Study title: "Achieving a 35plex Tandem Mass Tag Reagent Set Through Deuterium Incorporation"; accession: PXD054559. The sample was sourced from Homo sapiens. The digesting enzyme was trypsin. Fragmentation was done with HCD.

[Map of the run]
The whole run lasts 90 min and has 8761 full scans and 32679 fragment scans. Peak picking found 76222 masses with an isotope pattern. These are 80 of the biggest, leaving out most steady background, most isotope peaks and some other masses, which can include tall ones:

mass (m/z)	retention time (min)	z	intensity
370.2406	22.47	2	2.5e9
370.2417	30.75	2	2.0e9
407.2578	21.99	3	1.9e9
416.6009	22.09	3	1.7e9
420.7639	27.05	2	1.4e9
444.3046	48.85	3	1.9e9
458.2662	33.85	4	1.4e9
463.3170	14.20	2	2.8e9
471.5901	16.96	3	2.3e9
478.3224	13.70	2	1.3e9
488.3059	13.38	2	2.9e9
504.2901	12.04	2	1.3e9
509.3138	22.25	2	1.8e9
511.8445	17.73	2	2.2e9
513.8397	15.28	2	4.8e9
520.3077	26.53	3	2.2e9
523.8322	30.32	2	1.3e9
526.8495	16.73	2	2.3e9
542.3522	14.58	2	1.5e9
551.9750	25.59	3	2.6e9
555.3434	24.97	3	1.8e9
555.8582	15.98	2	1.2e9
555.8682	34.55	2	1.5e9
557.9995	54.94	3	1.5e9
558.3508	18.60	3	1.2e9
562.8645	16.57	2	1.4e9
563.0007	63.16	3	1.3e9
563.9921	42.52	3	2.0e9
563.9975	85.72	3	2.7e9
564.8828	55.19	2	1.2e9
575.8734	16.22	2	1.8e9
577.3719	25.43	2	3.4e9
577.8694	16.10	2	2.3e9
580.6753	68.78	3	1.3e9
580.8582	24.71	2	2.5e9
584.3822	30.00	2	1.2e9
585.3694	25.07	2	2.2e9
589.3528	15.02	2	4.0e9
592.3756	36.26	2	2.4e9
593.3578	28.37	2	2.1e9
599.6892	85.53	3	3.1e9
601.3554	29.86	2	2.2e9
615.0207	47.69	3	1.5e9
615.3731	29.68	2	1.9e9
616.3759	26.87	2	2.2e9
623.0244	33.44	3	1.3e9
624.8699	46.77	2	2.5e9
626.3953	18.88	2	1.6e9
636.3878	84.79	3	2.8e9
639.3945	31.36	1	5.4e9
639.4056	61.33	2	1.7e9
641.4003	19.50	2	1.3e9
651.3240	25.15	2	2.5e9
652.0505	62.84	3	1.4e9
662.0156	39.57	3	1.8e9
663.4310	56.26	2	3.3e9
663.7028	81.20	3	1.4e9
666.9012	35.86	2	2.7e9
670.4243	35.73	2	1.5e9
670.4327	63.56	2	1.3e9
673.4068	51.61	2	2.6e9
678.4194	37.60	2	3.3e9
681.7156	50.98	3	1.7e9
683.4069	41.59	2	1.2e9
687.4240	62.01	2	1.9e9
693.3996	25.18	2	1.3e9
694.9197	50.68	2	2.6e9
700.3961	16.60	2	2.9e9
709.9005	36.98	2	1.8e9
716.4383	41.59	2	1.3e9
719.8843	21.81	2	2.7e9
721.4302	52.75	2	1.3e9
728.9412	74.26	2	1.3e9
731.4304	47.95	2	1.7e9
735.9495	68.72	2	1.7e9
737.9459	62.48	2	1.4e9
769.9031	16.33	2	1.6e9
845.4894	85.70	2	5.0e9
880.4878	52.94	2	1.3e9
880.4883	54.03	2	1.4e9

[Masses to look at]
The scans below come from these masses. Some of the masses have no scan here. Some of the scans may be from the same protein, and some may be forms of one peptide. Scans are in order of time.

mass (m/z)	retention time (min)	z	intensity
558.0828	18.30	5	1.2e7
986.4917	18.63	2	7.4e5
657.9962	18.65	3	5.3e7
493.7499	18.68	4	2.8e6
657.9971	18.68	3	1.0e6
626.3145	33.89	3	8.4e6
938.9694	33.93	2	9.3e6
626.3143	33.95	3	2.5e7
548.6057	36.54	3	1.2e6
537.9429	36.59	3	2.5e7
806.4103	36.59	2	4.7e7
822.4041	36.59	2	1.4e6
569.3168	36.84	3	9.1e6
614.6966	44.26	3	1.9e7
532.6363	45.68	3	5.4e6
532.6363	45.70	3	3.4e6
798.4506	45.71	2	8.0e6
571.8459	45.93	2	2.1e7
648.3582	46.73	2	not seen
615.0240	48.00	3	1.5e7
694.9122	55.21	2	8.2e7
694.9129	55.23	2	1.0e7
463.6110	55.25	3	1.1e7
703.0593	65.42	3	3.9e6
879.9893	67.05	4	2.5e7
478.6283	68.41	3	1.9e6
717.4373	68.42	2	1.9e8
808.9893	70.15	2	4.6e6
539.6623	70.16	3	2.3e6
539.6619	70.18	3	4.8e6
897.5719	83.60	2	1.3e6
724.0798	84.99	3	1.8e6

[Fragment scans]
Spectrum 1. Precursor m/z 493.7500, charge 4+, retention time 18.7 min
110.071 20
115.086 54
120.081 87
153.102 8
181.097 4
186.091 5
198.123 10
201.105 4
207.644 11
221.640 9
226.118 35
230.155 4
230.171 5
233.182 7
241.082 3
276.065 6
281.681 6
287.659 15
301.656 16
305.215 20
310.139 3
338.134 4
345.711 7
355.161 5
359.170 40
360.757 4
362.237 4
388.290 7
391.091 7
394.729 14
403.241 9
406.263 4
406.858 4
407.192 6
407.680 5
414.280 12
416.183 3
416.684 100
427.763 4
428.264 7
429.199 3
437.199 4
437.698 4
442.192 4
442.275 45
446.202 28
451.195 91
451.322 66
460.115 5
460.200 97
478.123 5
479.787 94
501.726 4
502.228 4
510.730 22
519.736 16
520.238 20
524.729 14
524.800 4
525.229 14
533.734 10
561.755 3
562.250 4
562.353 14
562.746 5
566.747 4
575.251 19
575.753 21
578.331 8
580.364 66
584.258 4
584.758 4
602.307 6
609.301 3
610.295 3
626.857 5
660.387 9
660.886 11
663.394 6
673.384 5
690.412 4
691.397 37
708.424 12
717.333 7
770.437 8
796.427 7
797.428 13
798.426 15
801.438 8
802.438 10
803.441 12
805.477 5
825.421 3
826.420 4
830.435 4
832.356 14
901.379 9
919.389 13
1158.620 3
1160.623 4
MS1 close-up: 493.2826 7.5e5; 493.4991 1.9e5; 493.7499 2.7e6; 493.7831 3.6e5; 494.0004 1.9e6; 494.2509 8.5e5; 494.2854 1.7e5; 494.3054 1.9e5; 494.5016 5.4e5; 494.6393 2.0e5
Putative peptide: [TMTpro]-HC[Carbamidomethyl]DDSFTPQEK[TMTpro] (0.99)
Peak assignments: imm H (110.07) | imm F (120.08) | PQ-CO internal (198.12) | b1^2+ (221.64) | PQ internal (226.12) | C[Carbamidomethyl]D internal (276.07) | y2-H2O^2+ (281.68) | b2^2+ (301.66) | whole tag (305.22) | y3-H2O^2+ (345.71) | PQE internal (355.16) | b3^2+ (359.17) | C[Carbamidomethyl]DD internal (391.09) | y4-NH3^2+ (394.73) | y4^2+ (403.24) | b4-H2O^2+ (407.68) | a1 (414.28) | b4^2+ (416.68) | b1 (442.28) | b5-H2O^2+ (451.20) | y1 (451.32) | b5^2+ (460.20) | C[Carbamidomethyl]DDS internal (478.12) | b6-H2O^2+ (524.73) | b6-H2O^2+ isotope (525.23) | b6^2+ (533.73) | y2-H2O (562.35) | b7-H2O^2+ (575.25) | b7-H2O^2+ isotope (575.75) | y2 (580.36) | b7^2+ (584.26) | b7^2+ isotope (584.76) | b2 (602.31) | y3-H2O (690.41) | y3-NH3 (691.40) | y3 (708.42) | b3 (717.33) | y4 (805.48) | b4 (832.36) | b5-H2O (901.38) | b5 (919.39)

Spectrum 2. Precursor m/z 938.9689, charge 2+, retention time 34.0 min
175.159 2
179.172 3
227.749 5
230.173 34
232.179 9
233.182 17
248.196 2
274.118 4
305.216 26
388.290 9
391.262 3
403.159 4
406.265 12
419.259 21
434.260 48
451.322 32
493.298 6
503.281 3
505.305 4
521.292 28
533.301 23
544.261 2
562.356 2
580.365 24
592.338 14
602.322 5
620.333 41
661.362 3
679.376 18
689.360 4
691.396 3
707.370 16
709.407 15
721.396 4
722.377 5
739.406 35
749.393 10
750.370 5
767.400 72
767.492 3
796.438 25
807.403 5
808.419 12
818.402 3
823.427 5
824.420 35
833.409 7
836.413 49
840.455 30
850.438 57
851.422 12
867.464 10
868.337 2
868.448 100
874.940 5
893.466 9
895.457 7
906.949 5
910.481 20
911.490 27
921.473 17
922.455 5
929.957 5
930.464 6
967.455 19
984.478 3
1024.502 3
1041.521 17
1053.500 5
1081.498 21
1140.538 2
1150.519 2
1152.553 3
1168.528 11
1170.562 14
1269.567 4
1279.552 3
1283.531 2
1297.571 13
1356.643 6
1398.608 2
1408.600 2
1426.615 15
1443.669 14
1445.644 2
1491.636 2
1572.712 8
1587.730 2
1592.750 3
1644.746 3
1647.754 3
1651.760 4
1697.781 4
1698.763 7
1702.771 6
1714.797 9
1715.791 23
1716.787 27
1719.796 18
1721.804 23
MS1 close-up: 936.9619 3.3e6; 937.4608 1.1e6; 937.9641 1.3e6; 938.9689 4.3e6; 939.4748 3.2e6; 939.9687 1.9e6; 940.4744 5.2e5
Putative peptide: [TMTpro]-ESWEMNSEEK[TMTpro] (0.99)
Peak assignments: whole tag (305.22) | SWE internal (403.16) | a1 (406.27) | b1 (434.26) | y1 (451.32) | a2 (493.30) | b2-H2O (503.28) | b2 (521.29) | y2-H2O (562.36) | y2 (580.37) | a3 (679.38) | b3-H2O (689.36) | y3-H2O (691.40) | b3 (707.37) | y3 (709.41) | y4 (796.44) | a4 (808.42) | b4-H2O (818.40) | b4 (836.41) | y5 (910.48) | parent-H2O^2+ (929.96) | parent-NH3^2+ (930.46) | b5 (967.46) | y6-NH3 (1024.50) | y6 (1041.52) | a6 (1053.50) | b6 (1081.50) | a7 (1140.54) | b7-H2O (1150.52) | y7-H2O (1152.55) | b7 (1168.53) | y7 (1170.56) | b8-H2O (1279.55) | b8 (1297.57) | y8 (1356.64) | b9-H2O (1408.60) | b9 (1426.62) | y9 (1443.67)

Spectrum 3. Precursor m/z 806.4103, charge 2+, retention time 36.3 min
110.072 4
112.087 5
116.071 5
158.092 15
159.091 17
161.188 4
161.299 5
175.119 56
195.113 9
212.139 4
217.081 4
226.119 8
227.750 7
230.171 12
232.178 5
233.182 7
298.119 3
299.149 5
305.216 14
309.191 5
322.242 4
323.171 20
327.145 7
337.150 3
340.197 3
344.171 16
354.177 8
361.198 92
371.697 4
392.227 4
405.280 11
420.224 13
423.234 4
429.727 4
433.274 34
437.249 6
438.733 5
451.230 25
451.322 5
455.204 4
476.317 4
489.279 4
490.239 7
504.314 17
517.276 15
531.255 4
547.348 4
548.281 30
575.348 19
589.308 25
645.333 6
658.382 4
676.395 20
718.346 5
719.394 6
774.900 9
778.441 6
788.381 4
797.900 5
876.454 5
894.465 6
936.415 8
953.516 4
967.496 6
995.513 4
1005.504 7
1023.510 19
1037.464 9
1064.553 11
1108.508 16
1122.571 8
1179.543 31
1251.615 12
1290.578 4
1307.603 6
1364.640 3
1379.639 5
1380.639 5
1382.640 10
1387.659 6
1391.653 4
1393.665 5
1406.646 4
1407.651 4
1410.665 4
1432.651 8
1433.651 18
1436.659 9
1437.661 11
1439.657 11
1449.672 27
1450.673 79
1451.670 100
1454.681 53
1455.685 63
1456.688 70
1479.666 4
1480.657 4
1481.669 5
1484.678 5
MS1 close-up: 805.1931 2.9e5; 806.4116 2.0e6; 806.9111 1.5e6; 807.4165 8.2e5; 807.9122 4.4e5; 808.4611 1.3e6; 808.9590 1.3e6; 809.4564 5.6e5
Putative peptide: [TMTpro]-QAATMSEVEWR (0.99)
Peak assignments: imm R-NH3 (112.09) | y1-NH3 (158.09) | imm W (159.09) | y1 (175.12) | whole tag (305.22) | y2-NH3 (344.17) | y2 (361.20) | a1 (405.28) | b1 (433.27) | a2 (476.32) | y3 (490.24) | b2 (504.31) | a3 (547.35) | b3 (575.35) | y4 (589.31) | b4-H2O (658.38) | b4 (676.40) | y5 (718.35) | parent-NH3^2+ (797.90) | b6-H2O (876.45) | b6 (894.47) | y7 (936.42) | a7 (995.51) | b7-H2O (1005.50) | b7 (1023.51) | y8 (1037.46) | y9 (1108.51) | b8 (1122.57) | y10 (1179.54) | b9 (1251.62)

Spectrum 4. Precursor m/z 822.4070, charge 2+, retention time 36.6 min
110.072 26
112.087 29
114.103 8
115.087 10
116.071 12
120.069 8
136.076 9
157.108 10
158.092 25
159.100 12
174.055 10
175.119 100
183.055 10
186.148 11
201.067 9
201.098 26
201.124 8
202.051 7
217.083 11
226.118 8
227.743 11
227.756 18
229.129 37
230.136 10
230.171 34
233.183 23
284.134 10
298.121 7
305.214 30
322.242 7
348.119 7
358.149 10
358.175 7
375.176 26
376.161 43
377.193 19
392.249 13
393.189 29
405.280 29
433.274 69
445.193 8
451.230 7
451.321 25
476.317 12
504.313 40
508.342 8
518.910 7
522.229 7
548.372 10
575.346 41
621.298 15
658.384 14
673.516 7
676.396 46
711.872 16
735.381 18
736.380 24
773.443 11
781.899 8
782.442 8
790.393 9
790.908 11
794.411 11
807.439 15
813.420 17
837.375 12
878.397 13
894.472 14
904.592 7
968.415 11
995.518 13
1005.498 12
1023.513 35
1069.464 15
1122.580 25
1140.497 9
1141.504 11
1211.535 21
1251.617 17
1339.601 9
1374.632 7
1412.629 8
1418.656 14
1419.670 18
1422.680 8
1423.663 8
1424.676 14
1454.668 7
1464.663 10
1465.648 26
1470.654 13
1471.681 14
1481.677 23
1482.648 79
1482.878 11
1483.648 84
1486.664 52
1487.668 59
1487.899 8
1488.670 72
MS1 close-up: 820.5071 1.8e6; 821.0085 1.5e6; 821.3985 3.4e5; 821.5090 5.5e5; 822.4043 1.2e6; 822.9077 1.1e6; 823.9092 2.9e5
Against scan 3, this peptide measures about 31.99 Da heavier. Recurring here: that scan's b2, b3, b4, b6, b7, b8, b9 and y1. Shifted by that mass: that scan's y2 to 393.19, y3 to 522.23, y4 to 621.30, y7 to 968.42, y8 to 1069.46.
Putative peptide: [TMTpro]-QAATMSEVEW[Dioxidation]R (0.90)
Peak assignments: imm R-NH3 (112.09) | y1-H2O (157.11) | y1-NH3 (158.09) | y1 (175.12) | whole tag (305.21) | y2-H2O (375.18) | y2-NH3 (376.16) | y2 (393.19) | a1 (405.28) | b1 (433.27) | SEVE internal (445.19) | a2 (476.32) | b2 (504.31) | y3 (522.23) | b3 (575.35) | y4 (621.30) | b4-H2O (658.38) | b4 (676.40) | b5 (807.44) | y6 (837.38) | b6 (894.47) | y7 (968.42) | a7 (995.52) | b7-H2O (1005.50) | b7 (1023.51) | y8 (1069.46) | b8 (1122.58) | y9 (1140.50) | y9 isotope (1141.50) | y10 (1211.54) | b9 (1251.62)

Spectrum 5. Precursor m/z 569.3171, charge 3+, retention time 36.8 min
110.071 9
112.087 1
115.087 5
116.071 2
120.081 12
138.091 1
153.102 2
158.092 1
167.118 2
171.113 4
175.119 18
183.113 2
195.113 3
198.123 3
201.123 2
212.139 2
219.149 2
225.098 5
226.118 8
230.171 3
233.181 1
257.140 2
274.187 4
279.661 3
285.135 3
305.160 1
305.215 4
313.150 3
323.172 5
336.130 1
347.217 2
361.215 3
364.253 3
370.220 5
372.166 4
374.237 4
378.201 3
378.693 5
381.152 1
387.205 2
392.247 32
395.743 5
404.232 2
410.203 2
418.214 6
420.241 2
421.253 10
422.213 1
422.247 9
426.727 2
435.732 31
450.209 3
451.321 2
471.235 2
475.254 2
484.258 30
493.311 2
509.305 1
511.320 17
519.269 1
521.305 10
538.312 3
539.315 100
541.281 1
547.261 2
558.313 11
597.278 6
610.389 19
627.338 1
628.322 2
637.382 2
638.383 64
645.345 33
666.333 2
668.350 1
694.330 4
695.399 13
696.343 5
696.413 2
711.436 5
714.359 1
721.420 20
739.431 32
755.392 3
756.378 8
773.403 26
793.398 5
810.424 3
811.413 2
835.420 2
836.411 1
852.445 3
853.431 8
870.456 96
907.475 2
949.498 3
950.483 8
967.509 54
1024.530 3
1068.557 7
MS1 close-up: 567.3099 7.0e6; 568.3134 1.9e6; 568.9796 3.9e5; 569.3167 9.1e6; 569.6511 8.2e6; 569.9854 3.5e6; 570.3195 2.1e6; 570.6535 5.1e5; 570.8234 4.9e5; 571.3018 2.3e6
Putative peptide: [TMTpro]-SFVTPPQSHFVR (0.99)
Peak assignments: imm H (110.07) | imm R-NH3 (112.09) | imm F (120.08) | y1-NH3 (158.09) | PP-CO internal (167.12) | y1 (175.12) | VT-H2O internal (183.11) | PP internal (195.11) | PQ-CO internal (198.12) | VT internal (201.12) | SH internal (225.10) | PQ internal (226.12) | HF-CO internal (257.14) | y2 (274.19) | y4^2+ (279.66) | HF internal (285.14) | whole tag (305.22) | PQS internal (313.15) | y5^2+ (323.17) | a1 (364.25) | SHF internal (372.17) | y6-H2O^2+ (378.20) | y6-NH3^2+ (378.69) | y6^2+ (387.21) | b1 (392.25) | y3-NH3 (404.23) | PPQS internal (410.20) | y3 (421.25) | y7-H2O^2+ (426.73) | y7^2+ (435.73) | PQSH internal (450.21) | SHFV internal (471.24) | y8-H2O^2+ (475.25) | y8^2+ (484.26) | a2 (511.32) | b2-H2O (521.31) | b2 (539.32) | PPQSH internal (547.26) | y4 (558.31) | PQSHF internal (597.28) | a3 (610.39) | y5-H2O (627.34) | y5-NH3 (628.32) | b3 (638.38) | y5 (645.35) | PPQSHF internal (694.33) | PQSHFV internal (696.34) | a4 (711.44) | b4-H2O (721.42) | b4 (739.43) | y6-H2O (755.39) | y6-NH3 (756.38) | y6 (773.40) | y7-H2O (852.45) | y7-NH3 (853.43) | y7 (870.46) | y8-H2O (949.50) | y8-NH3 (950.48) | y8 (967.51) | y9 (1068.56)

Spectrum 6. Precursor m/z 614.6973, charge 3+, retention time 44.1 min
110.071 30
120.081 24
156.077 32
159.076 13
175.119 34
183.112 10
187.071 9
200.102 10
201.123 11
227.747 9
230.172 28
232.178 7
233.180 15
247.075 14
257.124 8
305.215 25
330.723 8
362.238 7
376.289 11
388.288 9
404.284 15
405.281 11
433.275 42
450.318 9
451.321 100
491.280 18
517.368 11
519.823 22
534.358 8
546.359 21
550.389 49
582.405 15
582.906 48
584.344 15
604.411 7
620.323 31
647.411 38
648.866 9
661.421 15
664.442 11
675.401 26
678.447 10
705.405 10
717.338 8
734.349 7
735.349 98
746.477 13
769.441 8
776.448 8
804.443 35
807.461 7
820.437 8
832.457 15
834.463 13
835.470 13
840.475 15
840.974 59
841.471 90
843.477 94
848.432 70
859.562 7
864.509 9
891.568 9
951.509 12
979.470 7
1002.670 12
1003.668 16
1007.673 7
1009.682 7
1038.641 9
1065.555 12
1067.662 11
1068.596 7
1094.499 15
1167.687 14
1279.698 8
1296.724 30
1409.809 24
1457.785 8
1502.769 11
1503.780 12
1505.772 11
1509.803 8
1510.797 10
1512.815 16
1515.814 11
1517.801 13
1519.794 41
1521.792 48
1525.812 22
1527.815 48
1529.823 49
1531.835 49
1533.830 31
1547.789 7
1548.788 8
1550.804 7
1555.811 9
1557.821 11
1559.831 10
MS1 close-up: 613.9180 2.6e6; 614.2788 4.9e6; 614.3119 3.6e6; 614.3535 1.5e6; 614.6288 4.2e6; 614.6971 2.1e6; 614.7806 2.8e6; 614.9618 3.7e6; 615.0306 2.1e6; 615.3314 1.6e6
Putative peptide: [TMTpro]-QIEEFNIGK[TMTpro]R (0.99)
Peak assignments: imm F (120.08) | y1 (175.12) | whole tag (305.22) | a1 (405.28) | b1 (433.28) | y6^2+ (519.82) | b2 (546.36) | y7^2+ (584.34) | a3 (647.41) | y8^2+ (648.87) | y3 (664.44) | b3 (675.40) | y9^2+ (705.41) | a4 (776.45) | b4 (804.44) | y5 (891.57) | b5 (951.51) | y6 (1038.64) | b6 (1065.56) | y7 (1167.69) | y8-NH3 (1279.70) | y8 (1296.72) | y9 (1409.81)

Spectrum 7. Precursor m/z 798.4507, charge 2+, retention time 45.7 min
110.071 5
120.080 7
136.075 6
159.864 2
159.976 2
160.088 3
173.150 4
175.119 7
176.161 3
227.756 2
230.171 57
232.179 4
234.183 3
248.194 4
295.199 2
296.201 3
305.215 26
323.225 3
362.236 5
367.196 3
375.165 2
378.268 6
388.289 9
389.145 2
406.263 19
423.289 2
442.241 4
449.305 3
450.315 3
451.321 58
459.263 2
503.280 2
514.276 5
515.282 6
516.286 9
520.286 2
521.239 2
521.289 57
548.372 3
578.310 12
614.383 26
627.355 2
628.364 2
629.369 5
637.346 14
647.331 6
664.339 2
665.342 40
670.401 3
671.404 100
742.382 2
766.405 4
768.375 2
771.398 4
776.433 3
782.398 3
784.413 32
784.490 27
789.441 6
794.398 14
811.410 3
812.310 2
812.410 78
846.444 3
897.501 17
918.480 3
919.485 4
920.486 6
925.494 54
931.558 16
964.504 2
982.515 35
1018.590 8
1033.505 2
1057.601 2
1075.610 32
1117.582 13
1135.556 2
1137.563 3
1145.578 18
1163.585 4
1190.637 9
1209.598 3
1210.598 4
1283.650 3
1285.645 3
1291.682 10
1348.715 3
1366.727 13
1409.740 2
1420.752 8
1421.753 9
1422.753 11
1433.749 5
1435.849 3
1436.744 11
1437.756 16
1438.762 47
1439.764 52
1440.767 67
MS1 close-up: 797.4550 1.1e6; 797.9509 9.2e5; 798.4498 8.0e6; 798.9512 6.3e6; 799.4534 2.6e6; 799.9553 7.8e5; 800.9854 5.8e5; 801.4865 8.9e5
Putative peptide: [TMTpro]-TDGSFIGYK[TMTpro] (0.99)
Peak assignments: imm F (120.08) | imm Y (136.08) | whole tag (305.22) | a1 (378.27) | b1 (406.26) | y1 (451.32) | b2-H2O (503.28) | b2 (521.29) | b3 (578.31) | y2 (614.38) | a4 (637.35) | b4-H2O (647.33) | b4 (665.34) | y3 (671.40) | a5 (784.41) | y4 (784.49) | parent-H2O^2+ (789.44) | b5-H2O (794.40) | b5 (812.41) | a6 (897.50) | b6 (925.49) | y5 (931.56) | b7-H2O (964.50) | b7 (982.52) | y6 (1018.59) | y7-H2O (1057.60) | y7 (1075.61) | a8 (1117.58) | b8 (1145.58) | y8 (1190.64)

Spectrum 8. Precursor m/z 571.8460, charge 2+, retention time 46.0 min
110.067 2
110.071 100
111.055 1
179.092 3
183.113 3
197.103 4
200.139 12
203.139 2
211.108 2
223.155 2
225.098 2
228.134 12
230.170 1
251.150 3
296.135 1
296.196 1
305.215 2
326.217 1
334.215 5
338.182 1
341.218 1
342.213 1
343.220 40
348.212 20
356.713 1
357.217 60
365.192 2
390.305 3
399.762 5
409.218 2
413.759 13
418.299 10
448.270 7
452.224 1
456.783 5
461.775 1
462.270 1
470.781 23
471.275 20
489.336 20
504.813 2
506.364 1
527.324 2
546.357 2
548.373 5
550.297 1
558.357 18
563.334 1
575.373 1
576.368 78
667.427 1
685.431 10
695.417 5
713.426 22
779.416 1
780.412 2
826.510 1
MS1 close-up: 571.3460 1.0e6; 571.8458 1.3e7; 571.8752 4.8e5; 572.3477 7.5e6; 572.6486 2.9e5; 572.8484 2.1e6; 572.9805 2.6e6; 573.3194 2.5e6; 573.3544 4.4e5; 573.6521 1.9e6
Putative peptide: [TMTpro]-LASHLNLA (0.99)
Peak assignments: imm H (110.07) | SH-CO internal (197.10) | LN-CO internal (200.14) | y2 (203.14) | HL-CO internal (223.16) | SH internal (225.10) | LN internal (228.13) | HL internal (251.15) | ASH internal (296.14) | whole tag (305.22) | SHL internal (338.18) | LNL internal (341.22) | b4-H2O^2+ (348.21) | b4^2+ (357.22) | HLN internal (365.19) | a1 (390.31) | ASHL internal (409.22) | b5^2+ (413.76) | b1 (418.30) | SHLN internal (452.22) | b6-H2O^2+ (461.78) | b6-NH3^2+ (462.27) | b6^2+ (470.78) | b2 (489.34) | b7^2+ (527.32) | a3 (548.37) | y5-NH3 (550.30) | b3-H2O (558.36) | parent-NH3^2+ (563.33) | b3 (576.37) | a4 (685.43) | b4-H2O (695.42) | b4 (713.43) | b5 (826.51)

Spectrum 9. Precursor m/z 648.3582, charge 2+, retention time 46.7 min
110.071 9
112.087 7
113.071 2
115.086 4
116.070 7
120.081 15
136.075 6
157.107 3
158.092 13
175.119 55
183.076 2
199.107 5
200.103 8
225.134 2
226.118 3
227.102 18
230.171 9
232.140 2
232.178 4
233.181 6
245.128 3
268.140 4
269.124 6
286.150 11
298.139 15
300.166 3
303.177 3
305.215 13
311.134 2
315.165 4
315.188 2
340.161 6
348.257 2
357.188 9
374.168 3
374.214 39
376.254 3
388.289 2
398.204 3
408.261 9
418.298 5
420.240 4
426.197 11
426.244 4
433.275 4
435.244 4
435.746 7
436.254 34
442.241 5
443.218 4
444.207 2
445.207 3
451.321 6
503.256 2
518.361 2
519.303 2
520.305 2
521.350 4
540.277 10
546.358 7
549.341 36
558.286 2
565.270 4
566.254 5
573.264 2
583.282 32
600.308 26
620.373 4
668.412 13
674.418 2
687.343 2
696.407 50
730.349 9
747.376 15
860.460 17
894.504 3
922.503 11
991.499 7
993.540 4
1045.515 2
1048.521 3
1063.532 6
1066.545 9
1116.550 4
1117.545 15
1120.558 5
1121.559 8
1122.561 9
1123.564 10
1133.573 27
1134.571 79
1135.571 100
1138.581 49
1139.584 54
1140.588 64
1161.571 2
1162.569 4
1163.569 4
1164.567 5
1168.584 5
Putative peptide: [TMTpro]-MLFPEAQR (0.99)
Peak assignments: imm R-NH3 (112.09) | imm F (120.08) | y1-H2O (157.11) | y1-NH3 (158.09) | y1 (175.12) | y2-NH3 (286.15) | PEA internal (298.14) | y2 (303.18) | whole tag (305.22) | y3-NH3 (357.19) | FPE internal (374.17) | y3 (374.21) | a1 (408.26) | PEAQ internal (426.20) | b1 (436.25) | FPEA internal (445.21) | y4 (503.26) | b2 (549.34) | y5-NH3 (583.28) | y5 (600.31) | a3 (668.41) | b3 (696.41) | y6-NH3 (730.35) | y6 (747.38) | y7 (860.46) | a5 (894.50) | b5 (922.50) | b6 (993.54)

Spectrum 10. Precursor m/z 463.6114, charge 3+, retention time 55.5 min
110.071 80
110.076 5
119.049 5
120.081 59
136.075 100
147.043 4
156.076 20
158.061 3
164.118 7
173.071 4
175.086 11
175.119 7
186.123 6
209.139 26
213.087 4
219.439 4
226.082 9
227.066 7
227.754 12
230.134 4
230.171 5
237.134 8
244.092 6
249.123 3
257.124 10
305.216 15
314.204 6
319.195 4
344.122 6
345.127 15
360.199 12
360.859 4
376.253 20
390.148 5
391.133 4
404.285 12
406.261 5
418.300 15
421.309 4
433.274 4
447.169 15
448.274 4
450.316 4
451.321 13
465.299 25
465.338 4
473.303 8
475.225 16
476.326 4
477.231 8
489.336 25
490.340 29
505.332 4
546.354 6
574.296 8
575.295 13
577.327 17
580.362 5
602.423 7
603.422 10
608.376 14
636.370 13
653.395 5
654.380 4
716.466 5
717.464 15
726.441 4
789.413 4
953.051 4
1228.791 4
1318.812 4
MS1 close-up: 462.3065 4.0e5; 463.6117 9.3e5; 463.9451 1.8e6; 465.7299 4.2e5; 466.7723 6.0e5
Putative peptide: [TMTpro]-ALLNVVDNAR (0.90)
Peak assignments: y1 (175.12) | whole tag (305.22) | y3 (360.20) | b1 (376.25) | y4 (475.23) | b2 (489.34) | y5 (574.30) | b3 (602.42) | b4 (716.47)

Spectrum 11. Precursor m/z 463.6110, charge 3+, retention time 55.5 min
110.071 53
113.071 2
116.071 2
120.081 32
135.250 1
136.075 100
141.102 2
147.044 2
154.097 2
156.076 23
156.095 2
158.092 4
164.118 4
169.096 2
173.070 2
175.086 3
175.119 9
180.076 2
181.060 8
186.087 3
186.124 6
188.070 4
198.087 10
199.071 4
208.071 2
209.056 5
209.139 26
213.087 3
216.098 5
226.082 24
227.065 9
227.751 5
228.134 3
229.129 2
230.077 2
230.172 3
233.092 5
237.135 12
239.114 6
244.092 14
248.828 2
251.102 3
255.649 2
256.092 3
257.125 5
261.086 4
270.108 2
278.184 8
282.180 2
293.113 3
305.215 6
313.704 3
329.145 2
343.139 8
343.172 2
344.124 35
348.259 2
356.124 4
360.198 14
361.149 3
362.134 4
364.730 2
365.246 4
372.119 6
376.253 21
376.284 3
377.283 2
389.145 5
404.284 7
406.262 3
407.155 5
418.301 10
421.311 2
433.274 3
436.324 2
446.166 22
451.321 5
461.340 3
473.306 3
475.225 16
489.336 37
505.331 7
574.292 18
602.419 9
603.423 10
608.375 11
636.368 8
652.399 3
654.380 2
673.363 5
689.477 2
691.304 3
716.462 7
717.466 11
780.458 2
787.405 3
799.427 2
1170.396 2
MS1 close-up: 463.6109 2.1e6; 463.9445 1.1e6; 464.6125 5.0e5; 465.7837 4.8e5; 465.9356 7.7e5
The same precursor as scan 10 and at about the same time. Recurring here: scan 10's b1, b2, b3, b4, y1, y3, y4 and y5.
Putative peptide: [TMTpro]-ALLNVVDNAR (0.99)
Peak assignments: y1-NH3 (158.09) | y1 (175.12) | y2-NH3 (229.13) | whole tag (305.22) | y3-NH3 (343.17) | a1 (348.26) | y3 (360.20) | b1 (376.25) | a2 (461.34) | y4 (475.23) | b2 (489.34) | y5 (574.29) | b3 (602.42) | y6 (673.36) | b4 (716.46) | y7 (787.41)

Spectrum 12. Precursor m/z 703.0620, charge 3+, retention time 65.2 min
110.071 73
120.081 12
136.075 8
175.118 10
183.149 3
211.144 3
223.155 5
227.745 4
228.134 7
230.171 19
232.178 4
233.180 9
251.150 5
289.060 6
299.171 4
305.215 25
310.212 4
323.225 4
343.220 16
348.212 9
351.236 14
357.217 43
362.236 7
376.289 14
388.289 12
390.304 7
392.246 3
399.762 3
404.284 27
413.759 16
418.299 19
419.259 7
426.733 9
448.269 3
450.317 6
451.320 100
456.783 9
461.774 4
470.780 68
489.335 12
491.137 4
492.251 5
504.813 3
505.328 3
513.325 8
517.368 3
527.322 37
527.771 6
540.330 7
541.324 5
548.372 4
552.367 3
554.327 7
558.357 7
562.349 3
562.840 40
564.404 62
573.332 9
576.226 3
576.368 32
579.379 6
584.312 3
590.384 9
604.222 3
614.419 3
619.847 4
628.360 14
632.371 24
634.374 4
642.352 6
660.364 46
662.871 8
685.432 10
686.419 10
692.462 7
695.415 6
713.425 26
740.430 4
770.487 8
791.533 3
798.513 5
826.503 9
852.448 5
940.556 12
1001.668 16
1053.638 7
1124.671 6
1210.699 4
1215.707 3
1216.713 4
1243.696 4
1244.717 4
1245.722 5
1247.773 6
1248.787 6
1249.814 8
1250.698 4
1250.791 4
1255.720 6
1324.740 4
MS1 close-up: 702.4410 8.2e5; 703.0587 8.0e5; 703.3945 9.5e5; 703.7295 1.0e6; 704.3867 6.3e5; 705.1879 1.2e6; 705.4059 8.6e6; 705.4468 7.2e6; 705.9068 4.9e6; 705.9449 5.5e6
Compared with scan 8, this peptide measures about 964.49 Da heavier. Recurring here: scan 8's b2, b3, b4, b4^2+, b5, b5^2+, b6^2+ and b7^2+.
Putative peptide: [TMTpro]-LASHLNLAMC[Trioxidation]HLK[TMTpro] (0.90)
Peak assignments: imm H (110.07) | HL-CO internal (223.16) | LN internal (228.13) | HL internal (251.15) | C[Trioxidation]H internal (289.06) | NLA internal (299.17) | whole tag (305.22) | b4-H2O^2+ (348.21) | y3^2+ (351.24) | b4^2+ (357.22) | a1 (390.30) | b5^2+ (413.76) | b1 (418.30) | y4^2+ (426.73) | y1 (451.32) | b6-H2O^2+ (461.77) | b6^2+ (470.78) | b2 (489.34) | AMC[Trioxidation]H internal (491.14) | y5^2+ (492.25) | b7^2+ (527.32) | y6^2+ (527.77) | a3 (548.37) | b8-NH3^2+ (554.33) | b3-H2O (558.36) | b8^2+ (562.84) | y2 (564.40) | b3 (576.37) | y7^2+ (584.31) | b9-NH3^2+ (619.85) | b9^2+ (628.36) | a4 (685.43) | b4-H2O (695.42) | b4 (713.43) | a5 (798.51) | b5 (826.50) | y4 (852.45) | b6 (940.56) | b7 (1053.64) | b8 (1124.67) | b9 (1255.72)

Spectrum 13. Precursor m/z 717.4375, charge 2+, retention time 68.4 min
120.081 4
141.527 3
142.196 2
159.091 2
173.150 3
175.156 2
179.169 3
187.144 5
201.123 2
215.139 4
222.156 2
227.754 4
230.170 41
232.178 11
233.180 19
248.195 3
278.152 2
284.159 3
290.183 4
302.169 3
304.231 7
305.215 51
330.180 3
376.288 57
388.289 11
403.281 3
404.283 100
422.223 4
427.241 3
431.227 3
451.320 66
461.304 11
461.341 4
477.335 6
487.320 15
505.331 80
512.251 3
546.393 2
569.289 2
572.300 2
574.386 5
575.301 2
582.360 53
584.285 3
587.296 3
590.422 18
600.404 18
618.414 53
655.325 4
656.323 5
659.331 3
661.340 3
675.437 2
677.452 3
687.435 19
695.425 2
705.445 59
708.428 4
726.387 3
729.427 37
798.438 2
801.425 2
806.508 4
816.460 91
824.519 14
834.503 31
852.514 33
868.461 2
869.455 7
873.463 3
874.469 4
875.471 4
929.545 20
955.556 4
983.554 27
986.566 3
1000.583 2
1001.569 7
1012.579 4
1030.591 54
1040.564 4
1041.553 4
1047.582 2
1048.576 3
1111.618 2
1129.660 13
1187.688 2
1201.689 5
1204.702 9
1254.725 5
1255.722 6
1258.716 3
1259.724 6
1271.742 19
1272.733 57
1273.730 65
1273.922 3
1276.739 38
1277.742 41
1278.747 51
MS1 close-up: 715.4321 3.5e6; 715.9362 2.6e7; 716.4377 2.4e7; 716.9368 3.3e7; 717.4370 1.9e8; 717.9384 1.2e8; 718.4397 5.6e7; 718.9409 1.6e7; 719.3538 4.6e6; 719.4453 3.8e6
Putative peptide: [TMTpro]-VTISFMK[TMTpro] (0.99)
Peak assignments: imm F (120.08) | TI-CO internal (187.14) | IS internal (201.12) | TI internal (215.14) | TIS-H2O internal (284.16) | TIS internal (302.17) | whole tag (305.22) | a1 (376.29) | b1 (404.28) | y1 (451.32) | a2 (477.34) | b2-H2O (487.32) | b2 (505.33) | y2 (582.36) | a3 (590.42) | b3-H2O (600.40) | b3 (618.41) | a4 (677.45) | b4-H2O (687.44) | b4 (705.45) | parent-H2O^2+ (708.43) | y3 (729.43) | y4 (816.46) | a5 (824.52) | b5-H2O (834.50) | b5 (852.51) | y5 (929.55) | a6 (955.56) | b6 (983.55) | y6-H2O (1012.58) | y6 (1030.59)

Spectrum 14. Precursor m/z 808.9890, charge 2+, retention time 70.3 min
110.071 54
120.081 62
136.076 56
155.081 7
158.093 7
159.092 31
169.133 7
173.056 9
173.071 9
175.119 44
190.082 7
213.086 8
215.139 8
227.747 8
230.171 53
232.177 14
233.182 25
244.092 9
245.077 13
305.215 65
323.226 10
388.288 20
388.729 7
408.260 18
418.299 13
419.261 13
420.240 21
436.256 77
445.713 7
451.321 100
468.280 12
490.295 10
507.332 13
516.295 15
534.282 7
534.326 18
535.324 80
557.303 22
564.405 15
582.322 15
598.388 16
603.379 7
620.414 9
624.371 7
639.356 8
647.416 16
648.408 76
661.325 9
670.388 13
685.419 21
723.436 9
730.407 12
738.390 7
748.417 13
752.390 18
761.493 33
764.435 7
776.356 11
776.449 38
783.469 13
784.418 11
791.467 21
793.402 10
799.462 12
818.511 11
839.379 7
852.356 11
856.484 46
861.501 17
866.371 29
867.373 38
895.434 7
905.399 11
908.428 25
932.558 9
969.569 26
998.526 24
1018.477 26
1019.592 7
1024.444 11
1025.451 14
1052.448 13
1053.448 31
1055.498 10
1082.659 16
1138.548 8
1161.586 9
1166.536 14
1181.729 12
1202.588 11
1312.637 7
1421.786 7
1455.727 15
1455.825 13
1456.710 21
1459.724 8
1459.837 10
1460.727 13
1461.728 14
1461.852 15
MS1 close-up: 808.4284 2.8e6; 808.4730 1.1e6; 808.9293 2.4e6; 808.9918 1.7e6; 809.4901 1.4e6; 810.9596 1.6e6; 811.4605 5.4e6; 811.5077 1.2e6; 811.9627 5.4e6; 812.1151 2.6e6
Putative peptide: [TMTpro]-MVIIGNSFK[TMTpro] (0.99)
Peak assignments: imm F (120.08) | whole tag (305.22) | a1 (408.26) | b1 (436.26) | y1 (451.32) | a2 (507.33) | b2 (535.32) | y2 (598.39) | a3 (620.41) | b3 (648.41) | y3 (685.42) | b4 (761.49) | y4 (799.46) | b5 (818.51) | y5 (856.48) | b6 (932.56) | y6 (969.57) | b7 (1019.59) | y7 (1082.66) | y8 (1181.73)

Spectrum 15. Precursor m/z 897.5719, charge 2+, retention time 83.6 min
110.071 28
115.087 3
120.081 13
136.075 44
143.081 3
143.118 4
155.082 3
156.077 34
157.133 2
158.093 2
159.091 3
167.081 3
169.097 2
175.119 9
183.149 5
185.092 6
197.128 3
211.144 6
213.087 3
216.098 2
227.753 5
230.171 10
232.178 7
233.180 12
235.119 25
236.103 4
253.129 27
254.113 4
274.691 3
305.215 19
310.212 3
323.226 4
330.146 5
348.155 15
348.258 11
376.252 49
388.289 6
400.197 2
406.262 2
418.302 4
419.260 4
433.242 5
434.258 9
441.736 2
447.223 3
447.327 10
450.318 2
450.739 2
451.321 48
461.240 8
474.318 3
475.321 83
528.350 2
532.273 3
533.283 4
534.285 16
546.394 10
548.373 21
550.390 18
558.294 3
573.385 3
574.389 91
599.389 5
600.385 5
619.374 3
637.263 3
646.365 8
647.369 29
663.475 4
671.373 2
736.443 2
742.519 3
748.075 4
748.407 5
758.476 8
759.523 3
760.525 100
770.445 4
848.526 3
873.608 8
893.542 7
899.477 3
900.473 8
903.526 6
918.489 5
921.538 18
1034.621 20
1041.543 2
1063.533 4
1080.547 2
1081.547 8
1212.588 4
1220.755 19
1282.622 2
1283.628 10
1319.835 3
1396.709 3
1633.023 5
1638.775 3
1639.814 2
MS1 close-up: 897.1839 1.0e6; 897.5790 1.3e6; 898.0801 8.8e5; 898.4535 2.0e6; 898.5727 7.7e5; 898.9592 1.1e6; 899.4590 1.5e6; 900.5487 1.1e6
Putative peptide: [TMTpro]-AVVPSYIPLVK[TMTpro] (0.99)
Peak assignments: imm Y (136.08) | PS-H2O internal (167.08) | IP-CO internal (183.15) | PS internal (185.09) | VP internal (197.13) | IP internal (211.14) | whole tag (305.22) | PLV internal (310.21) | PSY-H2O internal (330.15) | PSY internal (348.16) | a1 (348.26) | b1 (376.25) | VPSY internal (447.22) | a2 (447.33) | y1 (451.32) | PSYI internal (461.24) | b2 (475.32) | a3 (546.39) | y2 (550.39) | PSYIP internal (558.29) | b3 (574.39) | y3 (663.48) | PSYIPL internal (671.37) | y4-H2O (742.52) | b5 (758.48) | y4 (760.53) | y5 (873.61) | a6 (893.54) | b6-H2O (903.53) | b6 (921.54) | b7 (1034.62) | y8 (1220.76) | y9 (1319.84)

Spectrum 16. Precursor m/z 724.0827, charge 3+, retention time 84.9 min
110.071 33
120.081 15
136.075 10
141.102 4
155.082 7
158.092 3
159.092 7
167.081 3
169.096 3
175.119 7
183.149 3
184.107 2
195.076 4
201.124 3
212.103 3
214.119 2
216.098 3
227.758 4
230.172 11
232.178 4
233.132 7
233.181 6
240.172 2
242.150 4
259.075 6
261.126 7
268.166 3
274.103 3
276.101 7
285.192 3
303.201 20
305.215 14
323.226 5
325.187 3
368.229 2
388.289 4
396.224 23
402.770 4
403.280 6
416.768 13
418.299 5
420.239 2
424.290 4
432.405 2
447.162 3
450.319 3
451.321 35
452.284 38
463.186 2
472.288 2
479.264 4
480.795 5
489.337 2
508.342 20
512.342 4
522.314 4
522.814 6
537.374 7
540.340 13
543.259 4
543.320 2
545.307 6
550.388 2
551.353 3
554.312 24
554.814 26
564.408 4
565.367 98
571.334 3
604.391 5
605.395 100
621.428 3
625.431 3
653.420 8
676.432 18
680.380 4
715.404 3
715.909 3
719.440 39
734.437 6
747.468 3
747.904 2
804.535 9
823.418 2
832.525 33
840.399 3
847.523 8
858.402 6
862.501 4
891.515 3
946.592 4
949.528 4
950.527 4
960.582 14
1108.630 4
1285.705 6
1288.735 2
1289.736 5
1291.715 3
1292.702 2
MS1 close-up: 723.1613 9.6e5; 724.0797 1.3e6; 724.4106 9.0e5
Putative peptide: [TMTpro]-FIPGLQM[Oxidation]LSDAAPGK[TMTpro] at M+1 (0.99)
Peak assignments: imm F (120.08) | AP-CO internal (141.10) | PG internal (155.08) | AP internal (169.10) | LS internal (201.12) | M[Oxidation]L-CO internal (233.13) | LQ internal (242.15) | M[Oxidation]L internal (261.13) | IPG internal (268.17) | SDA internal (274.10) | QM[Oxidation] internal (276.10) | y3^2+ (303.20) | whole tag (305.22) | PGLQ internal (396.22) | a1 (424.29) | y1 (451.32) | b1 (452.28) | M[Oxidation]LSD internal (463.19) | y2 (508.34) | a2 (537.37) | PGLQM[Oxidation] internal (543.26) | b2 (565.37) | y3 (605.40) | y4 (676.43) | b4 (719.44) | y5 (747.47) | a5 (804.54) | b5 (832.53) | y6 (862.50) | y7 (949.53) | y7 isotope (950.53) | b6 (960.58) | b9-H2O (1289.74)

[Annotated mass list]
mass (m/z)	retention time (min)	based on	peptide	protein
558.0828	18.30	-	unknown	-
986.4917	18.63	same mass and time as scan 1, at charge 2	[TMTpro]-HC[Carbamidomethyl]DDSFTPQEK[TMTpro]	CPOX
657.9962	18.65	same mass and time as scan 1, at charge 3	[TMTpro]-HC[Carbamidomethyl]DDSFTPQEK[TMTpro]	CPOX
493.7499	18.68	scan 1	[TMTpro]-HC[Carbamidomethyl]DDSFTPQEK[TMTpro]	CPOX
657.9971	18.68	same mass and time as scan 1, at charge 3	[TMTpro]-HC[Carbamidomethyl]DDSFTPQEK[TMTpro]	CPOX
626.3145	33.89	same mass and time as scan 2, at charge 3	[TMTpro]-ESWEMNSEEK[TMTpro]	FKBP4
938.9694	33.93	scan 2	[TMTpro]-ESWEMNSEEK[TMTpro]	FKBP4
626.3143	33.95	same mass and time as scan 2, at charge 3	[TMTpro]-ESWEMNSEEK[TMTpro]	FKBP4
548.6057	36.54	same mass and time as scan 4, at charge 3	[TMTpro]-QAATMSEVEW[Dioxidation]R	SRP68
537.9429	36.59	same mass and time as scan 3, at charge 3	[TMTpro]-QAATMSEVEWR	SRP68
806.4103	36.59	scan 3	[TMTpro]-QAATMSEVEWR	SRP68
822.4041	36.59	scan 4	[TMTpro]-QAATMSEVEW[Dioxidation]R	SRP68
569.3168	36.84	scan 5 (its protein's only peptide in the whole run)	[TMTpro]-SFVTPPQSHFVR	BLM (rests on one peptide)
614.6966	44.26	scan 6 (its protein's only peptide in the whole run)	[TMTpro]-QIEEFNIGK[TMTpro]R	MRPS9 (rests on one peptide)
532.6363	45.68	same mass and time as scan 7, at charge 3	[TMTpro]-TDGSFIGYK[TMTpro]	AKT3
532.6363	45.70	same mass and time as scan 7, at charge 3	[TMTpro]-TDGSFIGYK[TMTpro]	AKT3
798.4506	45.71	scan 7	[TMTpro]-TDGSFIGYK[TMTpro]	AKT3
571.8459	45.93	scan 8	[TMTpro]-LASHLNLA	FKBP4
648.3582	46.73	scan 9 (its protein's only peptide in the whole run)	[TMTpro]-MLFPEAQR	TFB1M (rests on one peptide)
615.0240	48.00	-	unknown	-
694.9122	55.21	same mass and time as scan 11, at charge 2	[TMTpro]-ALLNVVDNAR	PLD3
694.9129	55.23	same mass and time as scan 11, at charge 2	[TMTpro]-ALLNVVDNAR	PLD3
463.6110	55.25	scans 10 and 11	[TMTpro]-ALLNVVDNAR	PLD3
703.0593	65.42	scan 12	[TMTpro]-LASHLNLAMC[Trioxidation]HLK[TMTpro]	FKBP4
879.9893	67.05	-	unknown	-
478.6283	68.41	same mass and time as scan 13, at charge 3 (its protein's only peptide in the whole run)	[TMTpro]-VTISFMK[TMTpro]	PPP5C (rests on one peptide)
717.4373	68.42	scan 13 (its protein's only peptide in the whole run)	[TMTpro]-VTISFMK[TMTpro]	PPP5C (rests on one peptide)
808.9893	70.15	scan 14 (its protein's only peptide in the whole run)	[TMTpro]-MVIIGNSFK[TMTpro]	SRRD (rests on one peptide)
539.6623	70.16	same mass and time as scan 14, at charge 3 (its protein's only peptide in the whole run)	[TMTpro]-MVIIGNSFK[TMTpro]	SRRD (rests on one peptide)
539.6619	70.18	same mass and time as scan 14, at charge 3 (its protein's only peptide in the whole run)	[TMTpro]-MVIIGNSFK[TMTpro]	SRRD (rests on one peptide)
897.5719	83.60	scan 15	[TMTpro]-AVVPSYIPLVK[TMTpro]	CPOX
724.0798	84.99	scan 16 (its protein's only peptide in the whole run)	[TMTpro]-FIPGLQM[Oxidation]LSDAAPGK[TMTpro] at M+1	TFB1M (rests on one peptide)

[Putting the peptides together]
- Scans 1 and 15: 2 peptides of Oxygen-dependent coproporphyrinogen-III oxidase, mitochondrial (CPOX, P36551). These scans cover residues 360-370 and 372-382 of its 454 residues.
- Scans 2, 8 and 12: 3 peptides of Peptidyl-prolyl cis-trans isomerase FKBP4 (FKBP4, Q02790). These scans cover residues 257-266 and 319-331 of its 459 residues.
- Scans 9 and 16: 2 peptides of Dimethyladenosine transferase 1, mitochondrial (TFB1M, Q8WVM0). These scans cover residues 90-104 and 266-273 of its 346 residues.